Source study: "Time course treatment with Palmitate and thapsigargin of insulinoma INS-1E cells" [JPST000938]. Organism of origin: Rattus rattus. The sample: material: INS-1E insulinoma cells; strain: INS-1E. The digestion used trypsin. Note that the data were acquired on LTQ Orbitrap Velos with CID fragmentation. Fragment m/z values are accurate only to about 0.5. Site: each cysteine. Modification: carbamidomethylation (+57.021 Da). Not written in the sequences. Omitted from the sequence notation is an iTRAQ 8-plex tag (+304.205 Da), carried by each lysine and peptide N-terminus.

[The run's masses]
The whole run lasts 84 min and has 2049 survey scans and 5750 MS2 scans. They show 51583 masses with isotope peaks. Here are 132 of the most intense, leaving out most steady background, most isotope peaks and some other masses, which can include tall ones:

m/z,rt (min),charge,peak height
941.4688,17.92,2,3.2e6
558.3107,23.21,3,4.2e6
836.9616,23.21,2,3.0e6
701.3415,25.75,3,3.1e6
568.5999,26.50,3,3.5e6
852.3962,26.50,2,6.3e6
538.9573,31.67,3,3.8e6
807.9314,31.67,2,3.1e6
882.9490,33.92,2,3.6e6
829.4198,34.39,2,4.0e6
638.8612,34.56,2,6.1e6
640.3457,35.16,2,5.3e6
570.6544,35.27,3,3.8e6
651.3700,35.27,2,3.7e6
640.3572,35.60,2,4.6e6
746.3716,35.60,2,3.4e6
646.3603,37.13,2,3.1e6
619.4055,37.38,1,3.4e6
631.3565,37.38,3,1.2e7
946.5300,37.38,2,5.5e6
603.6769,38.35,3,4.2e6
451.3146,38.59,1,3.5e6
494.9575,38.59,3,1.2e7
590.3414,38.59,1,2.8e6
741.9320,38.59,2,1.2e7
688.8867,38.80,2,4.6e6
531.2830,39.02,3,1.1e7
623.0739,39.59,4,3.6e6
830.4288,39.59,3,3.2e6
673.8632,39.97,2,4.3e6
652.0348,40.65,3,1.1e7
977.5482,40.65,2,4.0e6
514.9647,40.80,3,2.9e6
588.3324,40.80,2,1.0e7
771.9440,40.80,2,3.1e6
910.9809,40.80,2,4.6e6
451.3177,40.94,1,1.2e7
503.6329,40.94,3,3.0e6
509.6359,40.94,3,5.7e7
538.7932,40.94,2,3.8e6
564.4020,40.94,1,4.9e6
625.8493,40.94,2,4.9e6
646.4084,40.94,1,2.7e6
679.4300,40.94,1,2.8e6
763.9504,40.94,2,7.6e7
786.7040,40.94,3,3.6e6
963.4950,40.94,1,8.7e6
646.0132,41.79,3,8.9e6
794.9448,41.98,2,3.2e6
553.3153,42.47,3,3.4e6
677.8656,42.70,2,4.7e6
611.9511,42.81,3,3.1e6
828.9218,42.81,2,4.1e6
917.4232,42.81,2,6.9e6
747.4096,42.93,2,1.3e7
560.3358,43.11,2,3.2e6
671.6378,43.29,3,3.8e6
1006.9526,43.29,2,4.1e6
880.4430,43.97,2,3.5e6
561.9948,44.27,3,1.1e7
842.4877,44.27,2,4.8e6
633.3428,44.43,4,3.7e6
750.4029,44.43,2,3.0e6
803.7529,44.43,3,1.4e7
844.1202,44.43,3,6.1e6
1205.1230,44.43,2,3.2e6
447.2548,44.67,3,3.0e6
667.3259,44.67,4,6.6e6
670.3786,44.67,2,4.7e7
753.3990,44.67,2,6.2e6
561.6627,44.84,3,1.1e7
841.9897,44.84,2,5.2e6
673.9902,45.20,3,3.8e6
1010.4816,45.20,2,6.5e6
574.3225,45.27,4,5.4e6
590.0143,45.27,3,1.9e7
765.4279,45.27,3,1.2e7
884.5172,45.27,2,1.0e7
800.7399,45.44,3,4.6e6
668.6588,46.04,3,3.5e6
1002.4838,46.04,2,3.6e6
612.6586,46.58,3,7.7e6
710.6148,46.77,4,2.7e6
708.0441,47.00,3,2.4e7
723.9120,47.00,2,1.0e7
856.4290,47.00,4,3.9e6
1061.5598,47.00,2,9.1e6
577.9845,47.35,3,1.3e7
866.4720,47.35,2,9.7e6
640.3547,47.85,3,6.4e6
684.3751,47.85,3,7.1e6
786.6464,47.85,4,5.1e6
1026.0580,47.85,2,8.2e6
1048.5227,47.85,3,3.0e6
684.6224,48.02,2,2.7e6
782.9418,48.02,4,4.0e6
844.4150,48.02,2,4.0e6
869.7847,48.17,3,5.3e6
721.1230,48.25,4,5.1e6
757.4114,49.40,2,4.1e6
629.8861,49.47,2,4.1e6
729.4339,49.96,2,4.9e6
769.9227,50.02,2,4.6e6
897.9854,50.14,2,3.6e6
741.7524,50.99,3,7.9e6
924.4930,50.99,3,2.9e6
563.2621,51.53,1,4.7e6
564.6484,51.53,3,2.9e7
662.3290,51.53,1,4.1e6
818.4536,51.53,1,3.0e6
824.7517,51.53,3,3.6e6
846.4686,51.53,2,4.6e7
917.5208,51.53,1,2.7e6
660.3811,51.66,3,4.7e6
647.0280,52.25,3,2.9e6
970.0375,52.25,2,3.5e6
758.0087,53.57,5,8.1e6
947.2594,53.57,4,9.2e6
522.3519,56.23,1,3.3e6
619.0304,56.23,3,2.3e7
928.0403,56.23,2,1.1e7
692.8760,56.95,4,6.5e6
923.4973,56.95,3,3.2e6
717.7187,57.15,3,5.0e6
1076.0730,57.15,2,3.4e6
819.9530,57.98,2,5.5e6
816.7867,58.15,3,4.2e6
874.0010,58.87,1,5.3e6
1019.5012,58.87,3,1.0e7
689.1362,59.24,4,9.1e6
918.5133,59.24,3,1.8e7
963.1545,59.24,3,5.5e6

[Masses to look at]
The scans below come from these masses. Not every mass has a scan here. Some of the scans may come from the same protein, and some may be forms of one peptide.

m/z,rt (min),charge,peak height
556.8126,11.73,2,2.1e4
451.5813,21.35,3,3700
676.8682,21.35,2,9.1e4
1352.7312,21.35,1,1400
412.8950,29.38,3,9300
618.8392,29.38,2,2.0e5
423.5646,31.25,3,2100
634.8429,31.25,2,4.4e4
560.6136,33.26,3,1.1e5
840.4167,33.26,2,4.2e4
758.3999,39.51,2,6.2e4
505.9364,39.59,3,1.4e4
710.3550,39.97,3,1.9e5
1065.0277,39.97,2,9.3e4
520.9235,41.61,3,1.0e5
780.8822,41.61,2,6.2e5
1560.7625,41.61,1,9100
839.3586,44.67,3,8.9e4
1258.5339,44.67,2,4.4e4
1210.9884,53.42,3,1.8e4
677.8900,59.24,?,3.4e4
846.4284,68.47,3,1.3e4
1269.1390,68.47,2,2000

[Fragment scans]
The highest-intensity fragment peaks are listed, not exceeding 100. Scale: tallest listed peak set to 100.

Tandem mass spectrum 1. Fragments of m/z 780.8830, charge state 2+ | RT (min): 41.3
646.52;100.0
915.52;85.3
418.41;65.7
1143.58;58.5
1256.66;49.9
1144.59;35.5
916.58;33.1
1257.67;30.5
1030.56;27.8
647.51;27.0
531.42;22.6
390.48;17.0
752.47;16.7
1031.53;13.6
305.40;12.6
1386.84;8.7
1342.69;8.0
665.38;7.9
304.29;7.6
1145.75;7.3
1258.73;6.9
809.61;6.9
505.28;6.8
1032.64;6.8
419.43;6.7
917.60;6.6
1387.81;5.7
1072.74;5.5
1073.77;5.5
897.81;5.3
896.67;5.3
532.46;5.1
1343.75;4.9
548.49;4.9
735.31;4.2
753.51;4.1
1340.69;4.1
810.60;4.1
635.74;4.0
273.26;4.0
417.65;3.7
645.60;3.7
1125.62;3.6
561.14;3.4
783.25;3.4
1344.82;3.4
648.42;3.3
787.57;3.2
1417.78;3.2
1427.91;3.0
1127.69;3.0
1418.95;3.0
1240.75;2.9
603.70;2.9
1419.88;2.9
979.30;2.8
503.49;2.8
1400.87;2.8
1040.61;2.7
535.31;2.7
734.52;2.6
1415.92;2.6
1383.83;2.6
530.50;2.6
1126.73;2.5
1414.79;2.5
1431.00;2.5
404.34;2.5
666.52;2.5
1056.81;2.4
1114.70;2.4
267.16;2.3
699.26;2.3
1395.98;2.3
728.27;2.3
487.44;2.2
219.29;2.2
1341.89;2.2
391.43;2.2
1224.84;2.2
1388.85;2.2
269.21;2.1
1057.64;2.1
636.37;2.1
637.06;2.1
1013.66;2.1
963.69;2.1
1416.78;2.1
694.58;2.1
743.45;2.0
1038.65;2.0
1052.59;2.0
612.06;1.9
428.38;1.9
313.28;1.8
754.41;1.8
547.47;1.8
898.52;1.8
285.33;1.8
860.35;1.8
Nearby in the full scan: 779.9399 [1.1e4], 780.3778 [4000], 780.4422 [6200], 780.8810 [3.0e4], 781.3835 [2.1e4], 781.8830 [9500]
Fragment ions: 646.52 [b3], 915.52 [y7], 418.41 [y3 or b1], 1143.58 [y9], 1144.59 [y9 iso1], 916.58 [y7 iso1], 1030.56 [y8], 647.51 [b3 iso1], 531.42 [b2], 390.48 [a1], 752.47 [y6], 1031.53 [y8 iso1], 1386.84 [b9], 665.38 [y5], 809.61 [b4], 505.28 [y4], 1387.81 [b9 iso1], 896.67 [b5], 532.46 [b2 iso1], 753.51 [y6 iso1], 810.60 [b4 iso1], 273.26 [y2-NH3], 503.49 [a2], 666.52 [y5 iso1], 1056.81 [b6], 1038.65 [b6-H2O]
Rank 1: ILDYSCSQDR
Certainty: 99%
From: ubiquitinyl hydrolase 1 (Usp9x, A0A0G2K2C7, Rattus norvegicus)

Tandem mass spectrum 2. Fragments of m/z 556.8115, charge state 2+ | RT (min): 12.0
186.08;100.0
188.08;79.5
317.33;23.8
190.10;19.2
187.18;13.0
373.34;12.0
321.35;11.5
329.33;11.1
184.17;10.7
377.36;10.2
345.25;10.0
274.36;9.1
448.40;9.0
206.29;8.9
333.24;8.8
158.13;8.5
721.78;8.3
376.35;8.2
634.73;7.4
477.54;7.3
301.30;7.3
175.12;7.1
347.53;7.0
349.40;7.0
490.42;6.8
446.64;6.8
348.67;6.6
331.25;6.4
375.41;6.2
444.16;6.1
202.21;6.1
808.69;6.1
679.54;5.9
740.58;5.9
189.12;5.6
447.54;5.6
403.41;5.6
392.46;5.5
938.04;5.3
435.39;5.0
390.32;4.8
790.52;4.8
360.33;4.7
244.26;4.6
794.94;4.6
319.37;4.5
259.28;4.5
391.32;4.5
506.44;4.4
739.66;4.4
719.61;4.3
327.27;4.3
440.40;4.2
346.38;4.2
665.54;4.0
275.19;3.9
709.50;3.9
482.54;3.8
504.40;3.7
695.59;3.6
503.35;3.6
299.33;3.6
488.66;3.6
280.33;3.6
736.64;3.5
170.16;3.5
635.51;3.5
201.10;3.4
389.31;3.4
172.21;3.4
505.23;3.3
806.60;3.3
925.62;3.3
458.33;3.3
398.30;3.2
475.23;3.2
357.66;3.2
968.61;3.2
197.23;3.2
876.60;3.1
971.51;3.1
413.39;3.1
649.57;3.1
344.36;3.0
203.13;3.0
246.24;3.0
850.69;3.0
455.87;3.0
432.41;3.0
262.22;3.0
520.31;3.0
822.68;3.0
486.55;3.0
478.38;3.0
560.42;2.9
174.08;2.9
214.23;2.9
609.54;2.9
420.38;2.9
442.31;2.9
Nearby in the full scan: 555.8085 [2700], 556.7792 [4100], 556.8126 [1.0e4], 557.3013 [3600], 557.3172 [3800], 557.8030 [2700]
Fragment ions: no ion series assigned
Rank 1: unidentified

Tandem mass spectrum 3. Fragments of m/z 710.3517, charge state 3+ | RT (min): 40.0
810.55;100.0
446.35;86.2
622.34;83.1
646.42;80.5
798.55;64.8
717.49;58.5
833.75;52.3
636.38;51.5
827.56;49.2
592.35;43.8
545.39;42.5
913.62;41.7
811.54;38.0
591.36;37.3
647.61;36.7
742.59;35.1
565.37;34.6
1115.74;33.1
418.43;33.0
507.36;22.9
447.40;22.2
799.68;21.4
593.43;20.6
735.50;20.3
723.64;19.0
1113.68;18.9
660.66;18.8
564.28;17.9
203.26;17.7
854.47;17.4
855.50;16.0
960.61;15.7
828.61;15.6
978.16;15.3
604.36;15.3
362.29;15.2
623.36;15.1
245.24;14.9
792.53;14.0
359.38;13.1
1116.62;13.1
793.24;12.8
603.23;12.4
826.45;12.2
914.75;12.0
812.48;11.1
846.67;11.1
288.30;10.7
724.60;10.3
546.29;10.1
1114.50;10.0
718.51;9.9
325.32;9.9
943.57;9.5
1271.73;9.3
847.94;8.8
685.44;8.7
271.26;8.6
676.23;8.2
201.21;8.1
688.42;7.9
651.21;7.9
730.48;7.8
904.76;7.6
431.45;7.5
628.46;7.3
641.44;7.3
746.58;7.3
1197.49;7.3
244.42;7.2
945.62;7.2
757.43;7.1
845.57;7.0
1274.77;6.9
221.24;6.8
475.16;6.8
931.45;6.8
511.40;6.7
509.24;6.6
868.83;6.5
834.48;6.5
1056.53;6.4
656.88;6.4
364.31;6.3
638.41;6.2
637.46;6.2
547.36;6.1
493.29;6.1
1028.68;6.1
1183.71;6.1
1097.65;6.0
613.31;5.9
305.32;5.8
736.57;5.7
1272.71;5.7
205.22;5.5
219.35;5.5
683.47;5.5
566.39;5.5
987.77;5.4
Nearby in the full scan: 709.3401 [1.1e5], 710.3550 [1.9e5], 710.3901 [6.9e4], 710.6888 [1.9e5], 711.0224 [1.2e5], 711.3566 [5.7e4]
Fragment ions: 810.55 [b5], 446.35 [y4], 646.42 [y6], 717.49 [y7], 833.75 [b13-H2O 2+], 636.38 [b3], 545.39 [y5], 811.54 [b5 iso1], 647.61 [y6 iso1], 742.59 [b11 2+], 565.37 [b2], 418.43 [b1], 447.40 [y4 iso1], 660.66 [y12 2+], 960.61 [y9], 978.16 [b16 2+], 362.29 [b4 2+], 792.53 [b5-H2O], 359.38 [y3], 793.24 [b12 2+], 288.30 [y2], 546.29 [y5 iso1], 718.51 [y7 iso1], 943.57 [y9-NH3], 271.26 [y2-NH3], 628.46 [y6-H2O], 845.57 [y8], 637.46 [b3 iso1], 566.39 [b2 iso1]
Rank 1: IM(ox)ASSPDM(ox)DQATVSALR
Certainty: 99%
From: Pyrroline-5-carboxylate reductase (Pycr1, A0ABK0LMJ1, Rattus norvegicus)

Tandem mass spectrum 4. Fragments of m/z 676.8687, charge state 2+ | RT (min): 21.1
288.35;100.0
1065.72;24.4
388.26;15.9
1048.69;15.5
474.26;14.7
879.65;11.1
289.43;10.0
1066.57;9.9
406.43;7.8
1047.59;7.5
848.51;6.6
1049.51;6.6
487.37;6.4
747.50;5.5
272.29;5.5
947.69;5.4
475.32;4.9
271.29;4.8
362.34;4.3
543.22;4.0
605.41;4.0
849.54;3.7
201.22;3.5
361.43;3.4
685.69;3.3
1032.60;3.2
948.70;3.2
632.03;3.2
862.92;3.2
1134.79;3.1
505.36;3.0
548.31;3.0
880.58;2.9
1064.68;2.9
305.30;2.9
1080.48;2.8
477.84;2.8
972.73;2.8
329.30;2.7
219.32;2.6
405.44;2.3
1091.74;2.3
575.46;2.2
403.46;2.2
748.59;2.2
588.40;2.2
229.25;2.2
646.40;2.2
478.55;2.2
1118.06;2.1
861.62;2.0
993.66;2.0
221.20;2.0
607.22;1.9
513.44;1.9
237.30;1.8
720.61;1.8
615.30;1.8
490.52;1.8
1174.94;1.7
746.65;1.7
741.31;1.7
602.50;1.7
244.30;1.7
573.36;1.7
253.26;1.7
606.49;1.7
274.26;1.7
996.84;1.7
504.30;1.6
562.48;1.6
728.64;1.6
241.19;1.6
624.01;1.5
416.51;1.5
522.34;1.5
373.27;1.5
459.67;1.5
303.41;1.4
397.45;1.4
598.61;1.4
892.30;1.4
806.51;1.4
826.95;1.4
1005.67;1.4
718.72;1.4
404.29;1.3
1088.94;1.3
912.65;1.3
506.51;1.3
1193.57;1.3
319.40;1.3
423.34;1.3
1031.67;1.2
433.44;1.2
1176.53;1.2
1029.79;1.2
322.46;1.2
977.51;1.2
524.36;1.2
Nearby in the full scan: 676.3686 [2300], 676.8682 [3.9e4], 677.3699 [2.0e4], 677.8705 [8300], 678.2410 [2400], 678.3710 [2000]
Fragment ions: 288.35 [y2], 1065.72 [b8], 1048.69 [b8-NH3], 474.26 [y4 or y9 2+], 879.65 [b6], 1066.57 [b8 iso1], 406.43 [b1], 1047.59 [b8-H2O], 848.51 [y8], 1049.51 [b8-NH3 iso1], 487.37 [b2-H2O], 747.50 [y7], 947.69 [y9], 271.29 [y2-NH3], 849.54 [y8 iso1], 948.70 [y9 iso1], 505.36 [b2], 880.58 [b6 iso1], 403.46 [y3], 748.59 [y7 iso1], 861.62 [b6-H2O], 506.51 [b2 iso1]
Rank 1: TVTGTDADLR
Certainty: 99%
From: Transcription initiation factor TFIID subunit (Taf1, A0A8I6A7M0, Rattus norvegicus)

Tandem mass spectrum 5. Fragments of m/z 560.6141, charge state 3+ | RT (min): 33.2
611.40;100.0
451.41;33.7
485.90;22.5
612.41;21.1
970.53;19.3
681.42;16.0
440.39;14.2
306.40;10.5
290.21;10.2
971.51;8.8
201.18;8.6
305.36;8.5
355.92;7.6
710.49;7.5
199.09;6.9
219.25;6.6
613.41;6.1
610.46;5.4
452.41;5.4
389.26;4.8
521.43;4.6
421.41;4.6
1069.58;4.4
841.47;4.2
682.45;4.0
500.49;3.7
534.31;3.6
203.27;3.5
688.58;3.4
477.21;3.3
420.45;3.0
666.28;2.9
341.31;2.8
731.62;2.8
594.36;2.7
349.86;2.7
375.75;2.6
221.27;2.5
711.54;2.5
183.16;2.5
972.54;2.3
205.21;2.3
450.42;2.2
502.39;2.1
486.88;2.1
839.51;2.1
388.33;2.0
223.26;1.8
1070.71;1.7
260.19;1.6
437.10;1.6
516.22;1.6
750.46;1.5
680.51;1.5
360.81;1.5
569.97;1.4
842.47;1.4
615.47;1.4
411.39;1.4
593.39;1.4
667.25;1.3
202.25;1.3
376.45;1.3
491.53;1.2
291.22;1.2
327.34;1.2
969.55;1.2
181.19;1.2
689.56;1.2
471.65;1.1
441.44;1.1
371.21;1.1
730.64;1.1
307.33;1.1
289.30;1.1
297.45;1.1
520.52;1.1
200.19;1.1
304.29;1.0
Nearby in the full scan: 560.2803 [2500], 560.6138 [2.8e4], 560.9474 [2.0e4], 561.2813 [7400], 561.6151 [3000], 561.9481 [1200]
Fragment ions: 611.40 [y2], 451.41 [y1], 485.90 [b6 2+], 612.41 [y2 iso1], 970.53 [b6], 681.42 [b4], 306.40 [y2 2+], 971.51 [b6 iso1], 355.92 [y3 2+], 710.49 [y3], 452.41 [y1 iso1], 421.41 [b5 2+], 1069.58 [b7], 841.47 [b5], 682.45 [b4 iso1], 500.49 [y5 2+], 534.31 [b3], 341.31 [b4 2+], 594.36 [y2-NH3], 711.54 [y3 iso1], 839.51 [y4], 1070.71 [b7 iso1], 842.47 [b5 iso1]
Rank 1: N(deam)GGFCEVCK
Certainty: 98%
From: Prosaposin (Psap, P10960, Rattus norvegicus)

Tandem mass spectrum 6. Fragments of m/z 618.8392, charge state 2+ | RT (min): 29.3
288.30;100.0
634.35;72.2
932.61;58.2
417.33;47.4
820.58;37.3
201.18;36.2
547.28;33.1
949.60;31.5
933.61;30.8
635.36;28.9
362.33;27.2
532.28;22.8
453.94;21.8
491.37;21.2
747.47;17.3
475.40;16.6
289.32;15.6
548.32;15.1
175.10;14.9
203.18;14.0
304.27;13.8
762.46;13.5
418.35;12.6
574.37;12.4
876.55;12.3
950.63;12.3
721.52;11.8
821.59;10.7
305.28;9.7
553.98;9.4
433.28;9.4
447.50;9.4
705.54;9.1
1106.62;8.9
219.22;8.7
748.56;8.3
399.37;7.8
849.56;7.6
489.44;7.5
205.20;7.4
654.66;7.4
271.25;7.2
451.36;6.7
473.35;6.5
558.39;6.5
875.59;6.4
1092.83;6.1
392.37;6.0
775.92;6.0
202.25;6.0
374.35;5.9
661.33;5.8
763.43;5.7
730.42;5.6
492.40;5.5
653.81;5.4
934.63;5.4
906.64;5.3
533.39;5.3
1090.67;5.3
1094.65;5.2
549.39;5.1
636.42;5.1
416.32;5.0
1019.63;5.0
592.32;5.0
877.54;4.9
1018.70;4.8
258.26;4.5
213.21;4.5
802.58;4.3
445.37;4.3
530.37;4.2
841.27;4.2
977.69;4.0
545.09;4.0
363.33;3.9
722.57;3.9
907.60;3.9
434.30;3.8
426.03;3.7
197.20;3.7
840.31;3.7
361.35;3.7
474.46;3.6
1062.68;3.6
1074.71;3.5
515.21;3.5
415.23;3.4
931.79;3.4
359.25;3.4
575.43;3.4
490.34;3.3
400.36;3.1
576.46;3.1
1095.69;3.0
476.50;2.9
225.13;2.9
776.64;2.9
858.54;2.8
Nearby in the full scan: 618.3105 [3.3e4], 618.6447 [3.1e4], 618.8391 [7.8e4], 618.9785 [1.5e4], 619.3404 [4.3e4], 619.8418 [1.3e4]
Fragment ions: 288.30 [y2], 417.33 [y3], 820.58 [b5], 949.60 [b6], 362.33 [b1], 532.28 [y4], 475.40 [b2], 175.10 [y1], 762.46 [y6], 418.35 [y3 iso1], 950.63 [b6 iso1], 821.59 [b5 iso1], 447.50 [a2], 705.54 [b4], 399.37 [y3-H2O], 271.25 [y2-NH3], 558.39 [b3-H2O], 875.59 [y7], 661.33 [y5], 763.43 [y6 iso1], 533.39 [y4 iso1], 802.58 [b5-H2O], 363.33 [b1 iso1], 1062.68 [b7], 576.46 [b3], 476.50 [b2 iso1], 858.54 [y7-NH3]
Rank 1: GLTEDEIR
Certainty: 99%
From: Atypical kinase COQ8B, mitochondrial (Coq8b, Q6AY19, Rattus norvegicus)

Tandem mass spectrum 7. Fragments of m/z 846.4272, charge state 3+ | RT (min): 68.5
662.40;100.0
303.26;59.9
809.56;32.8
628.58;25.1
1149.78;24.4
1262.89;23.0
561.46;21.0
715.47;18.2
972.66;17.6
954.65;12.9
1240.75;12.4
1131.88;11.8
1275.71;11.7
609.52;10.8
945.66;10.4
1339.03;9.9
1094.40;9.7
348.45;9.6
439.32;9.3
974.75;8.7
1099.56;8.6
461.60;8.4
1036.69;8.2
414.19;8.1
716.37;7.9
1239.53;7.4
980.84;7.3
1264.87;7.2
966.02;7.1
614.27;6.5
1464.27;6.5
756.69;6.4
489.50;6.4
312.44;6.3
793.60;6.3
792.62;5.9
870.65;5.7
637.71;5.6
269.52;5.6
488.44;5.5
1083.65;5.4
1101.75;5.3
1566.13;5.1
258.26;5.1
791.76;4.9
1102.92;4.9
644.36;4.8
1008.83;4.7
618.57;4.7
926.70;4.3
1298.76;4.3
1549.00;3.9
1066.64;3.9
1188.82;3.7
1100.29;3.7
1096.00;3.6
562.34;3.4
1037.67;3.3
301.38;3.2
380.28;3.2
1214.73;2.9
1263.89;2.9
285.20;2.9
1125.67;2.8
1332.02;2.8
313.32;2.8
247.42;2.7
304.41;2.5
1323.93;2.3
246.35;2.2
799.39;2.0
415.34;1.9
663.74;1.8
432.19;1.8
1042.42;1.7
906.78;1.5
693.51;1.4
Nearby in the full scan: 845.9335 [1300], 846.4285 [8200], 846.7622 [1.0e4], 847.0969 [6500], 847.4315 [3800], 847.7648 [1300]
Fragment ions: 662.40 [y5], 303.26 [y2], 809.56 [y6], 1149.78 [b7], 1262.89 [b8], 561.46 [y4], 972.66 [y7], 954.65 [y7-H2O], 1131.88 [b7-H2O], 1275.71 [y10], 348.45 [a1], 974.75 [y15 2+], 461.60 [a2], 1036.69 [b6], 489.50 [b2], 1083.65 [y8-H2O], 1101.75 [y8], 1566.13 [b11], 644.36 [y5-H2O], 562.34 [y4 iso1], 1037.67 [b6 iso1], 1263.89 [b8 iso1]
Rank 1: ALTVW(diox)ELISSEYFTEEQR
Certainty: 85%
From: Plectin (Plec, P30427, Rattus norvegicus)

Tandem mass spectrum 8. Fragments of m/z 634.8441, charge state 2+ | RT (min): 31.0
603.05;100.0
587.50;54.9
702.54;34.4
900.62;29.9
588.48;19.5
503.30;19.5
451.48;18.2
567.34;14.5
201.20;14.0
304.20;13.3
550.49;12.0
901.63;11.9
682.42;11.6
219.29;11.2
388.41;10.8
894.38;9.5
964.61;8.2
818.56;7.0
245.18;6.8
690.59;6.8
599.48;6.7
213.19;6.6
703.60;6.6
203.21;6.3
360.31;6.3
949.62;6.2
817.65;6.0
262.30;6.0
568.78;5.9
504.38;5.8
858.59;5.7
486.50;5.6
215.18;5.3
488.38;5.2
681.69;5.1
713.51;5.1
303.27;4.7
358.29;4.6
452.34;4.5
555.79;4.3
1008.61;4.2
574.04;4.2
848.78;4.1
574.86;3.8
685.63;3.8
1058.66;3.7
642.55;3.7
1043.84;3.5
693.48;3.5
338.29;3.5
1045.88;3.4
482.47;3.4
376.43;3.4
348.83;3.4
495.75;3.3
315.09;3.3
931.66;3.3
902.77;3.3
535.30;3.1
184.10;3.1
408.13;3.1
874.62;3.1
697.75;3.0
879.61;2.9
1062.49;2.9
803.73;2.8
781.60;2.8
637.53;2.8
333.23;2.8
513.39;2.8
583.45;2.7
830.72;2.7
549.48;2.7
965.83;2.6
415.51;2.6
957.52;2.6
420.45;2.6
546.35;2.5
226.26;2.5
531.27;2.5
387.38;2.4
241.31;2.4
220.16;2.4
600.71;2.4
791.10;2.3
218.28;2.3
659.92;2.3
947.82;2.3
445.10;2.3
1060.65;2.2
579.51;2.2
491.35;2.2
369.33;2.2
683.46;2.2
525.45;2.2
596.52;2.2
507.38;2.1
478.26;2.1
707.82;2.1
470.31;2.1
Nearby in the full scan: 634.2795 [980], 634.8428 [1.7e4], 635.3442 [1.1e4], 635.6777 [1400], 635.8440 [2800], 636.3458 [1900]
Fragment ions: 587.50 [y5], 702.54 [y6], 588.48 [y5 iso1], 567.34 [b2], 682.42 [b3], 703.60 [y6 iso1], 262.30 [y2], 488.38 [y4], 358.29 [y3-NH3], 683.46 [b3 iso1]
Rank 1: M(ox)DDVLISR
Certainty: 99%
From: Poly [ADP-ribose] polymerase (Parp4, A0A096MK99, Rattus norvegicus)

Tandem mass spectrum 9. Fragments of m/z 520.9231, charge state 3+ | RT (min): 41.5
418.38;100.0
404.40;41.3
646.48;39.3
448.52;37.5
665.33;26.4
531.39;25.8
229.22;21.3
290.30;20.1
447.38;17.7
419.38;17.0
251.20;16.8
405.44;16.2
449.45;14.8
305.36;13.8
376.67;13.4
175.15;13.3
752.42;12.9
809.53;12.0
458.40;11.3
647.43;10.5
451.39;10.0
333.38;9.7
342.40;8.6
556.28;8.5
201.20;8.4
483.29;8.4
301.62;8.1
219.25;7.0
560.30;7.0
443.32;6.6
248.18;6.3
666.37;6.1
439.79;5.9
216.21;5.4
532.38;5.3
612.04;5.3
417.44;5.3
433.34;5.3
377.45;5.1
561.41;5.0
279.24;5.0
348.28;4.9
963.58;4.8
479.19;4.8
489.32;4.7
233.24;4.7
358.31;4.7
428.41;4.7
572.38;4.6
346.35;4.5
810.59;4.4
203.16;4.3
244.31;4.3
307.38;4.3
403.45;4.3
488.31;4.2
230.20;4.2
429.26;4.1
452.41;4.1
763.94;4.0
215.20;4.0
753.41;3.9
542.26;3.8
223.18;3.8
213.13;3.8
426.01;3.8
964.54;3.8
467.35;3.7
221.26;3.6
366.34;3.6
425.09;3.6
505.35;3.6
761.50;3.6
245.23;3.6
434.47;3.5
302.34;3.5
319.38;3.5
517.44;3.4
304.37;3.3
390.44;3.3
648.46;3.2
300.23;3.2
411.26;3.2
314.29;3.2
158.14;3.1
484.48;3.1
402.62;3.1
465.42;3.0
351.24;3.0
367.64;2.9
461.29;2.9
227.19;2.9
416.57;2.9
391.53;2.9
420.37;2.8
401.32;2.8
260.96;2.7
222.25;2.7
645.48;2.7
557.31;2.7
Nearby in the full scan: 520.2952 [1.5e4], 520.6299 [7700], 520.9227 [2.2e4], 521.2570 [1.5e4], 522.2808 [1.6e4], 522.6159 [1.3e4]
The same neutral mass as scan 1, in a different charge state and at about the same time. Shared peaks include that scan's b2, b3, b4, y4, y5 and y6.
Fragment ions: 418.38 [b1], 646.48 [b3], 448.52 [b5 2+], 665.33 [y5], 531.39 [b2], 290.30 [y2], 419.38 [b1 iso1], 376.67 [y6 2+], 175.15 [y1], 752.42 [y6], 809.53 [b4], 458.40 [y7 2+], 647.43 [b3 iso1], 333.38 [y5 2+], 666.37 [y5 iso1], 532.38 [b2 iso1], 810.59 [b4 iso1], 753.41 [y6 iso1], 505.35 [y4]
Rank 1: ILDYSCSQDR
Certainty: 99%
From: ubiquitinyl hydrolase 1 (Usp9x, A0A0G2K2C7, Rattus norvegicus)

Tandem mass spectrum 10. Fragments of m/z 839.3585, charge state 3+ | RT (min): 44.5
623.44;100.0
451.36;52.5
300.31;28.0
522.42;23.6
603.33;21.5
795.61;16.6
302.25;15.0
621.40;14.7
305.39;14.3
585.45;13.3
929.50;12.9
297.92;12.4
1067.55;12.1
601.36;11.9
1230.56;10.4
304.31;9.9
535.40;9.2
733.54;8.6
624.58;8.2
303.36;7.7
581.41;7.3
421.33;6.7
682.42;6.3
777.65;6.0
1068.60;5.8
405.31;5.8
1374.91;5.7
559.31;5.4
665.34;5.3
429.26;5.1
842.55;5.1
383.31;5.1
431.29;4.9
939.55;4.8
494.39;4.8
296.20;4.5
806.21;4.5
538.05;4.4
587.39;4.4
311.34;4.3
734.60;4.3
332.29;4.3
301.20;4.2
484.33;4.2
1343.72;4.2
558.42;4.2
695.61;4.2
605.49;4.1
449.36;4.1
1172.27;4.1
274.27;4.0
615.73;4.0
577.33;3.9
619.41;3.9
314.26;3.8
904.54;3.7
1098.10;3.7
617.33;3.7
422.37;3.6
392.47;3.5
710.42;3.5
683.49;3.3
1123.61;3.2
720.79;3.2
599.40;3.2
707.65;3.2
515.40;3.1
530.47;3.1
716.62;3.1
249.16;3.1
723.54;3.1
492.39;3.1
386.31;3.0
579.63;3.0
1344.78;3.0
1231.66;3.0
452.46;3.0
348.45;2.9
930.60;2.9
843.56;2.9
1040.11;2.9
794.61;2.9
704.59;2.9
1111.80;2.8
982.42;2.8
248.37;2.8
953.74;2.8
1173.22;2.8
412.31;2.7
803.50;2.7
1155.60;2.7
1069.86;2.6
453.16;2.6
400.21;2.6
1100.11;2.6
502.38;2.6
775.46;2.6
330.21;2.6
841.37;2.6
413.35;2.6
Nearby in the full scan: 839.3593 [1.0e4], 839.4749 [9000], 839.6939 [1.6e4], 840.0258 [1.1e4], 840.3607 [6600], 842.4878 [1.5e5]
Fragment ions: 929.50 [y7], 1067.55 [b6], 1230.56 [b7], 581.41 [y4], 421.33 [y3], 682.42 [y5], 1068.60 [b6 iso1], 939.55 [b5], 587.39 [y9 2+], 1343.72 [b8], 274.27 [y2], 683.49 [y5 iso1], 1344.78 [b8 iso1], 1231.66 [b7 iso1], 930.60 [y7 iso1]
Rank 1: CAECNQYLDESCTCFVR
Certainty: 90%
From: Insulin gene enhancer protein ISL-1 (Isl1, P61374, Rattus norvegicus)

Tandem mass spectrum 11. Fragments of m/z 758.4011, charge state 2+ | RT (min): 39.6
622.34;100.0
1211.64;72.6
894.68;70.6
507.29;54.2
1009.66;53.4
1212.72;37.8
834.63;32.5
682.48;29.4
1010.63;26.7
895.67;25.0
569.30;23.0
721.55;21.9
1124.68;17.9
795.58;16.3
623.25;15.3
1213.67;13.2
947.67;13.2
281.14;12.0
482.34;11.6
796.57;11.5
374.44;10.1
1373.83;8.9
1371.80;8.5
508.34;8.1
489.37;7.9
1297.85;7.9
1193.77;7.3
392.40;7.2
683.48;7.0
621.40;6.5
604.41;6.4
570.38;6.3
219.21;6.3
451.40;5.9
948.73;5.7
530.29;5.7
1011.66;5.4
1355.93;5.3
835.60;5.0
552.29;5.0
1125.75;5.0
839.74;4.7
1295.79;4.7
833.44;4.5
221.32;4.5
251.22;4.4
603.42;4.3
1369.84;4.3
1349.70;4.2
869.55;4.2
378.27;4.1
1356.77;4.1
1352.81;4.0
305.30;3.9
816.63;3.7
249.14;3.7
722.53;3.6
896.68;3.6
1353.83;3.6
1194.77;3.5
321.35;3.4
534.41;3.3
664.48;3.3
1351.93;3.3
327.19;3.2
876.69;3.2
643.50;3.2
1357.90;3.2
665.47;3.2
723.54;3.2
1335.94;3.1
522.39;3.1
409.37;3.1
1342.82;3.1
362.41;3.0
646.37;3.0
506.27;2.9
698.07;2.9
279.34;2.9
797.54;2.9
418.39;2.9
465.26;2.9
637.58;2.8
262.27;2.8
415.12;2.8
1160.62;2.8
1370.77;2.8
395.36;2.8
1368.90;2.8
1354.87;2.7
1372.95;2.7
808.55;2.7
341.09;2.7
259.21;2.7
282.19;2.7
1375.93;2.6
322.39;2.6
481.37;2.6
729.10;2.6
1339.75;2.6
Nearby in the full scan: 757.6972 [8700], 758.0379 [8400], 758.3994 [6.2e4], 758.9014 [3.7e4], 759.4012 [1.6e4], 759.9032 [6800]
Fragment ions: 622.34 [b3], 894.68 [y8], 507.29 [b2], 1009.66 [y9], 834.63 [b5], 682.48 [y6], 1010.63 [y9 iso1], 895.67 [y8 iso1], 569.30 [y5], 721.55 [b4], 1124.68 [y10], 795.58 [y7], 623.25 [b3 iso1], 947.67 [b6], 482.34 [y4], 508.34 [b2 iso1], 489.37 [b2-H2O], 392.40 [b1], 683.48 [y6 iso1], 604.41 [b3-H2O], 570.38 [y5 iso1], 948.73 [b6 iso1], 835.60 [b5 iso1], 1125.75 [y10 iso1], 378.27 [y3-NH3], 816.63 [b5-H2O], 722.53 [b4 iso1], 321.35 [y2-NH3], 664.48 [y6-H2O], 876.69 [y8-H2O], 395.36 [y3]
Rank 1: SDDVILSSGYR
Certainty: 99%
From: Acyl-coenzyme A synthetase ACSM3, mitochondrial (Acsm3, Q6SKG1, Rattus norvegicus)

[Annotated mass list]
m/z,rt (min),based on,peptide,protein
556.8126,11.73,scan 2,unknown,-
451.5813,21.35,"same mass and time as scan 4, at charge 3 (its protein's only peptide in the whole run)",TVTGTDADLR,Taf1 (rests on one peptide)
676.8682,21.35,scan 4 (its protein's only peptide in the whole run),TVTGTDADLR,Taf1 (rests on one peptide)
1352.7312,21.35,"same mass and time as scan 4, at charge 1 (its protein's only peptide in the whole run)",TVTGTDADLR,Taf1 (rests on one peptide)
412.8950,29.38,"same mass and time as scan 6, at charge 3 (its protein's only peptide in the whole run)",GLTEDEIR,Coq8b (rests on one peptide)
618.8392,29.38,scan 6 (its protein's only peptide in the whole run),GLTEDEIR,Coq8b (rests on one peptide)
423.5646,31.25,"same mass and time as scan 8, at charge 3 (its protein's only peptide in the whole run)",M(ox)DDVLISR,Parp4 (rests on one peptide)
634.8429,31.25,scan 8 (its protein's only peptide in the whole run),M(ox)DDVLISR,Parp4 (rests on one peptide)
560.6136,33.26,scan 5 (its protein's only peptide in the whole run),N(deam)GGFCEVCK,Psap (rests on one peptide)
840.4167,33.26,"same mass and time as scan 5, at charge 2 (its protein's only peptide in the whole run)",N(deam)GGFCEVCK,Psap (rests on one peptide)
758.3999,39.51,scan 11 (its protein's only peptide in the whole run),SDDVILSSGYR,Acsm3 (rests on one peptide)
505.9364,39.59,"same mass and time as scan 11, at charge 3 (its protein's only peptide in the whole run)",SDDVILSSGYR,Acsm3 (rests on one peptide)
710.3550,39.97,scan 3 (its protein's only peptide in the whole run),IM(ox)ASSPDM(ox)DQATVSALR,Pycr1 (rests on one peptide)
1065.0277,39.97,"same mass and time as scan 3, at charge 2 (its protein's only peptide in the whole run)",IM(ox)ASSPDM(ox)DQATVSALR,Pycr1 (rests on one peptide)
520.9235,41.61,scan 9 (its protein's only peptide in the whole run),ILDYSCSQDR,Usp9x (rests on one peptide)
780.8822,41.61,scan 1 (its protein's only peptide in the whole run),ILDYSCSQDR,Usp9x (rests on one peptide)
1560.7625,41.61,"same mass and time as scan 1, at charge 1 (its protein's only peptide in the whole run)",ILDYSCSQDR,Usp9x (rests on one peptide)
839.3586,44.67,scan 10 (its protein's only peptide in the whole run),CAECNQYLDESCTCFVR,Isl1 (rests on one peptide)
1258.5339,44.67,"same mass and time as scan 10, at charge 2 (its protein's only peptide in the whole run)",CAECNQYLDESCTCFVR,Isl1 (rests on one peptide)
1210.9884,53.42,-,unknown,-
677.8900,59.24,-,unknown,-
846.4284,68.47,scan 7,ALTVW(diox)ELISSEYFTEEQR,Plec
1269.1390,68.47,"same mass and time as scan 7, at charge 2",ALTVW(diox)ELISSEYFTEEQR,Plec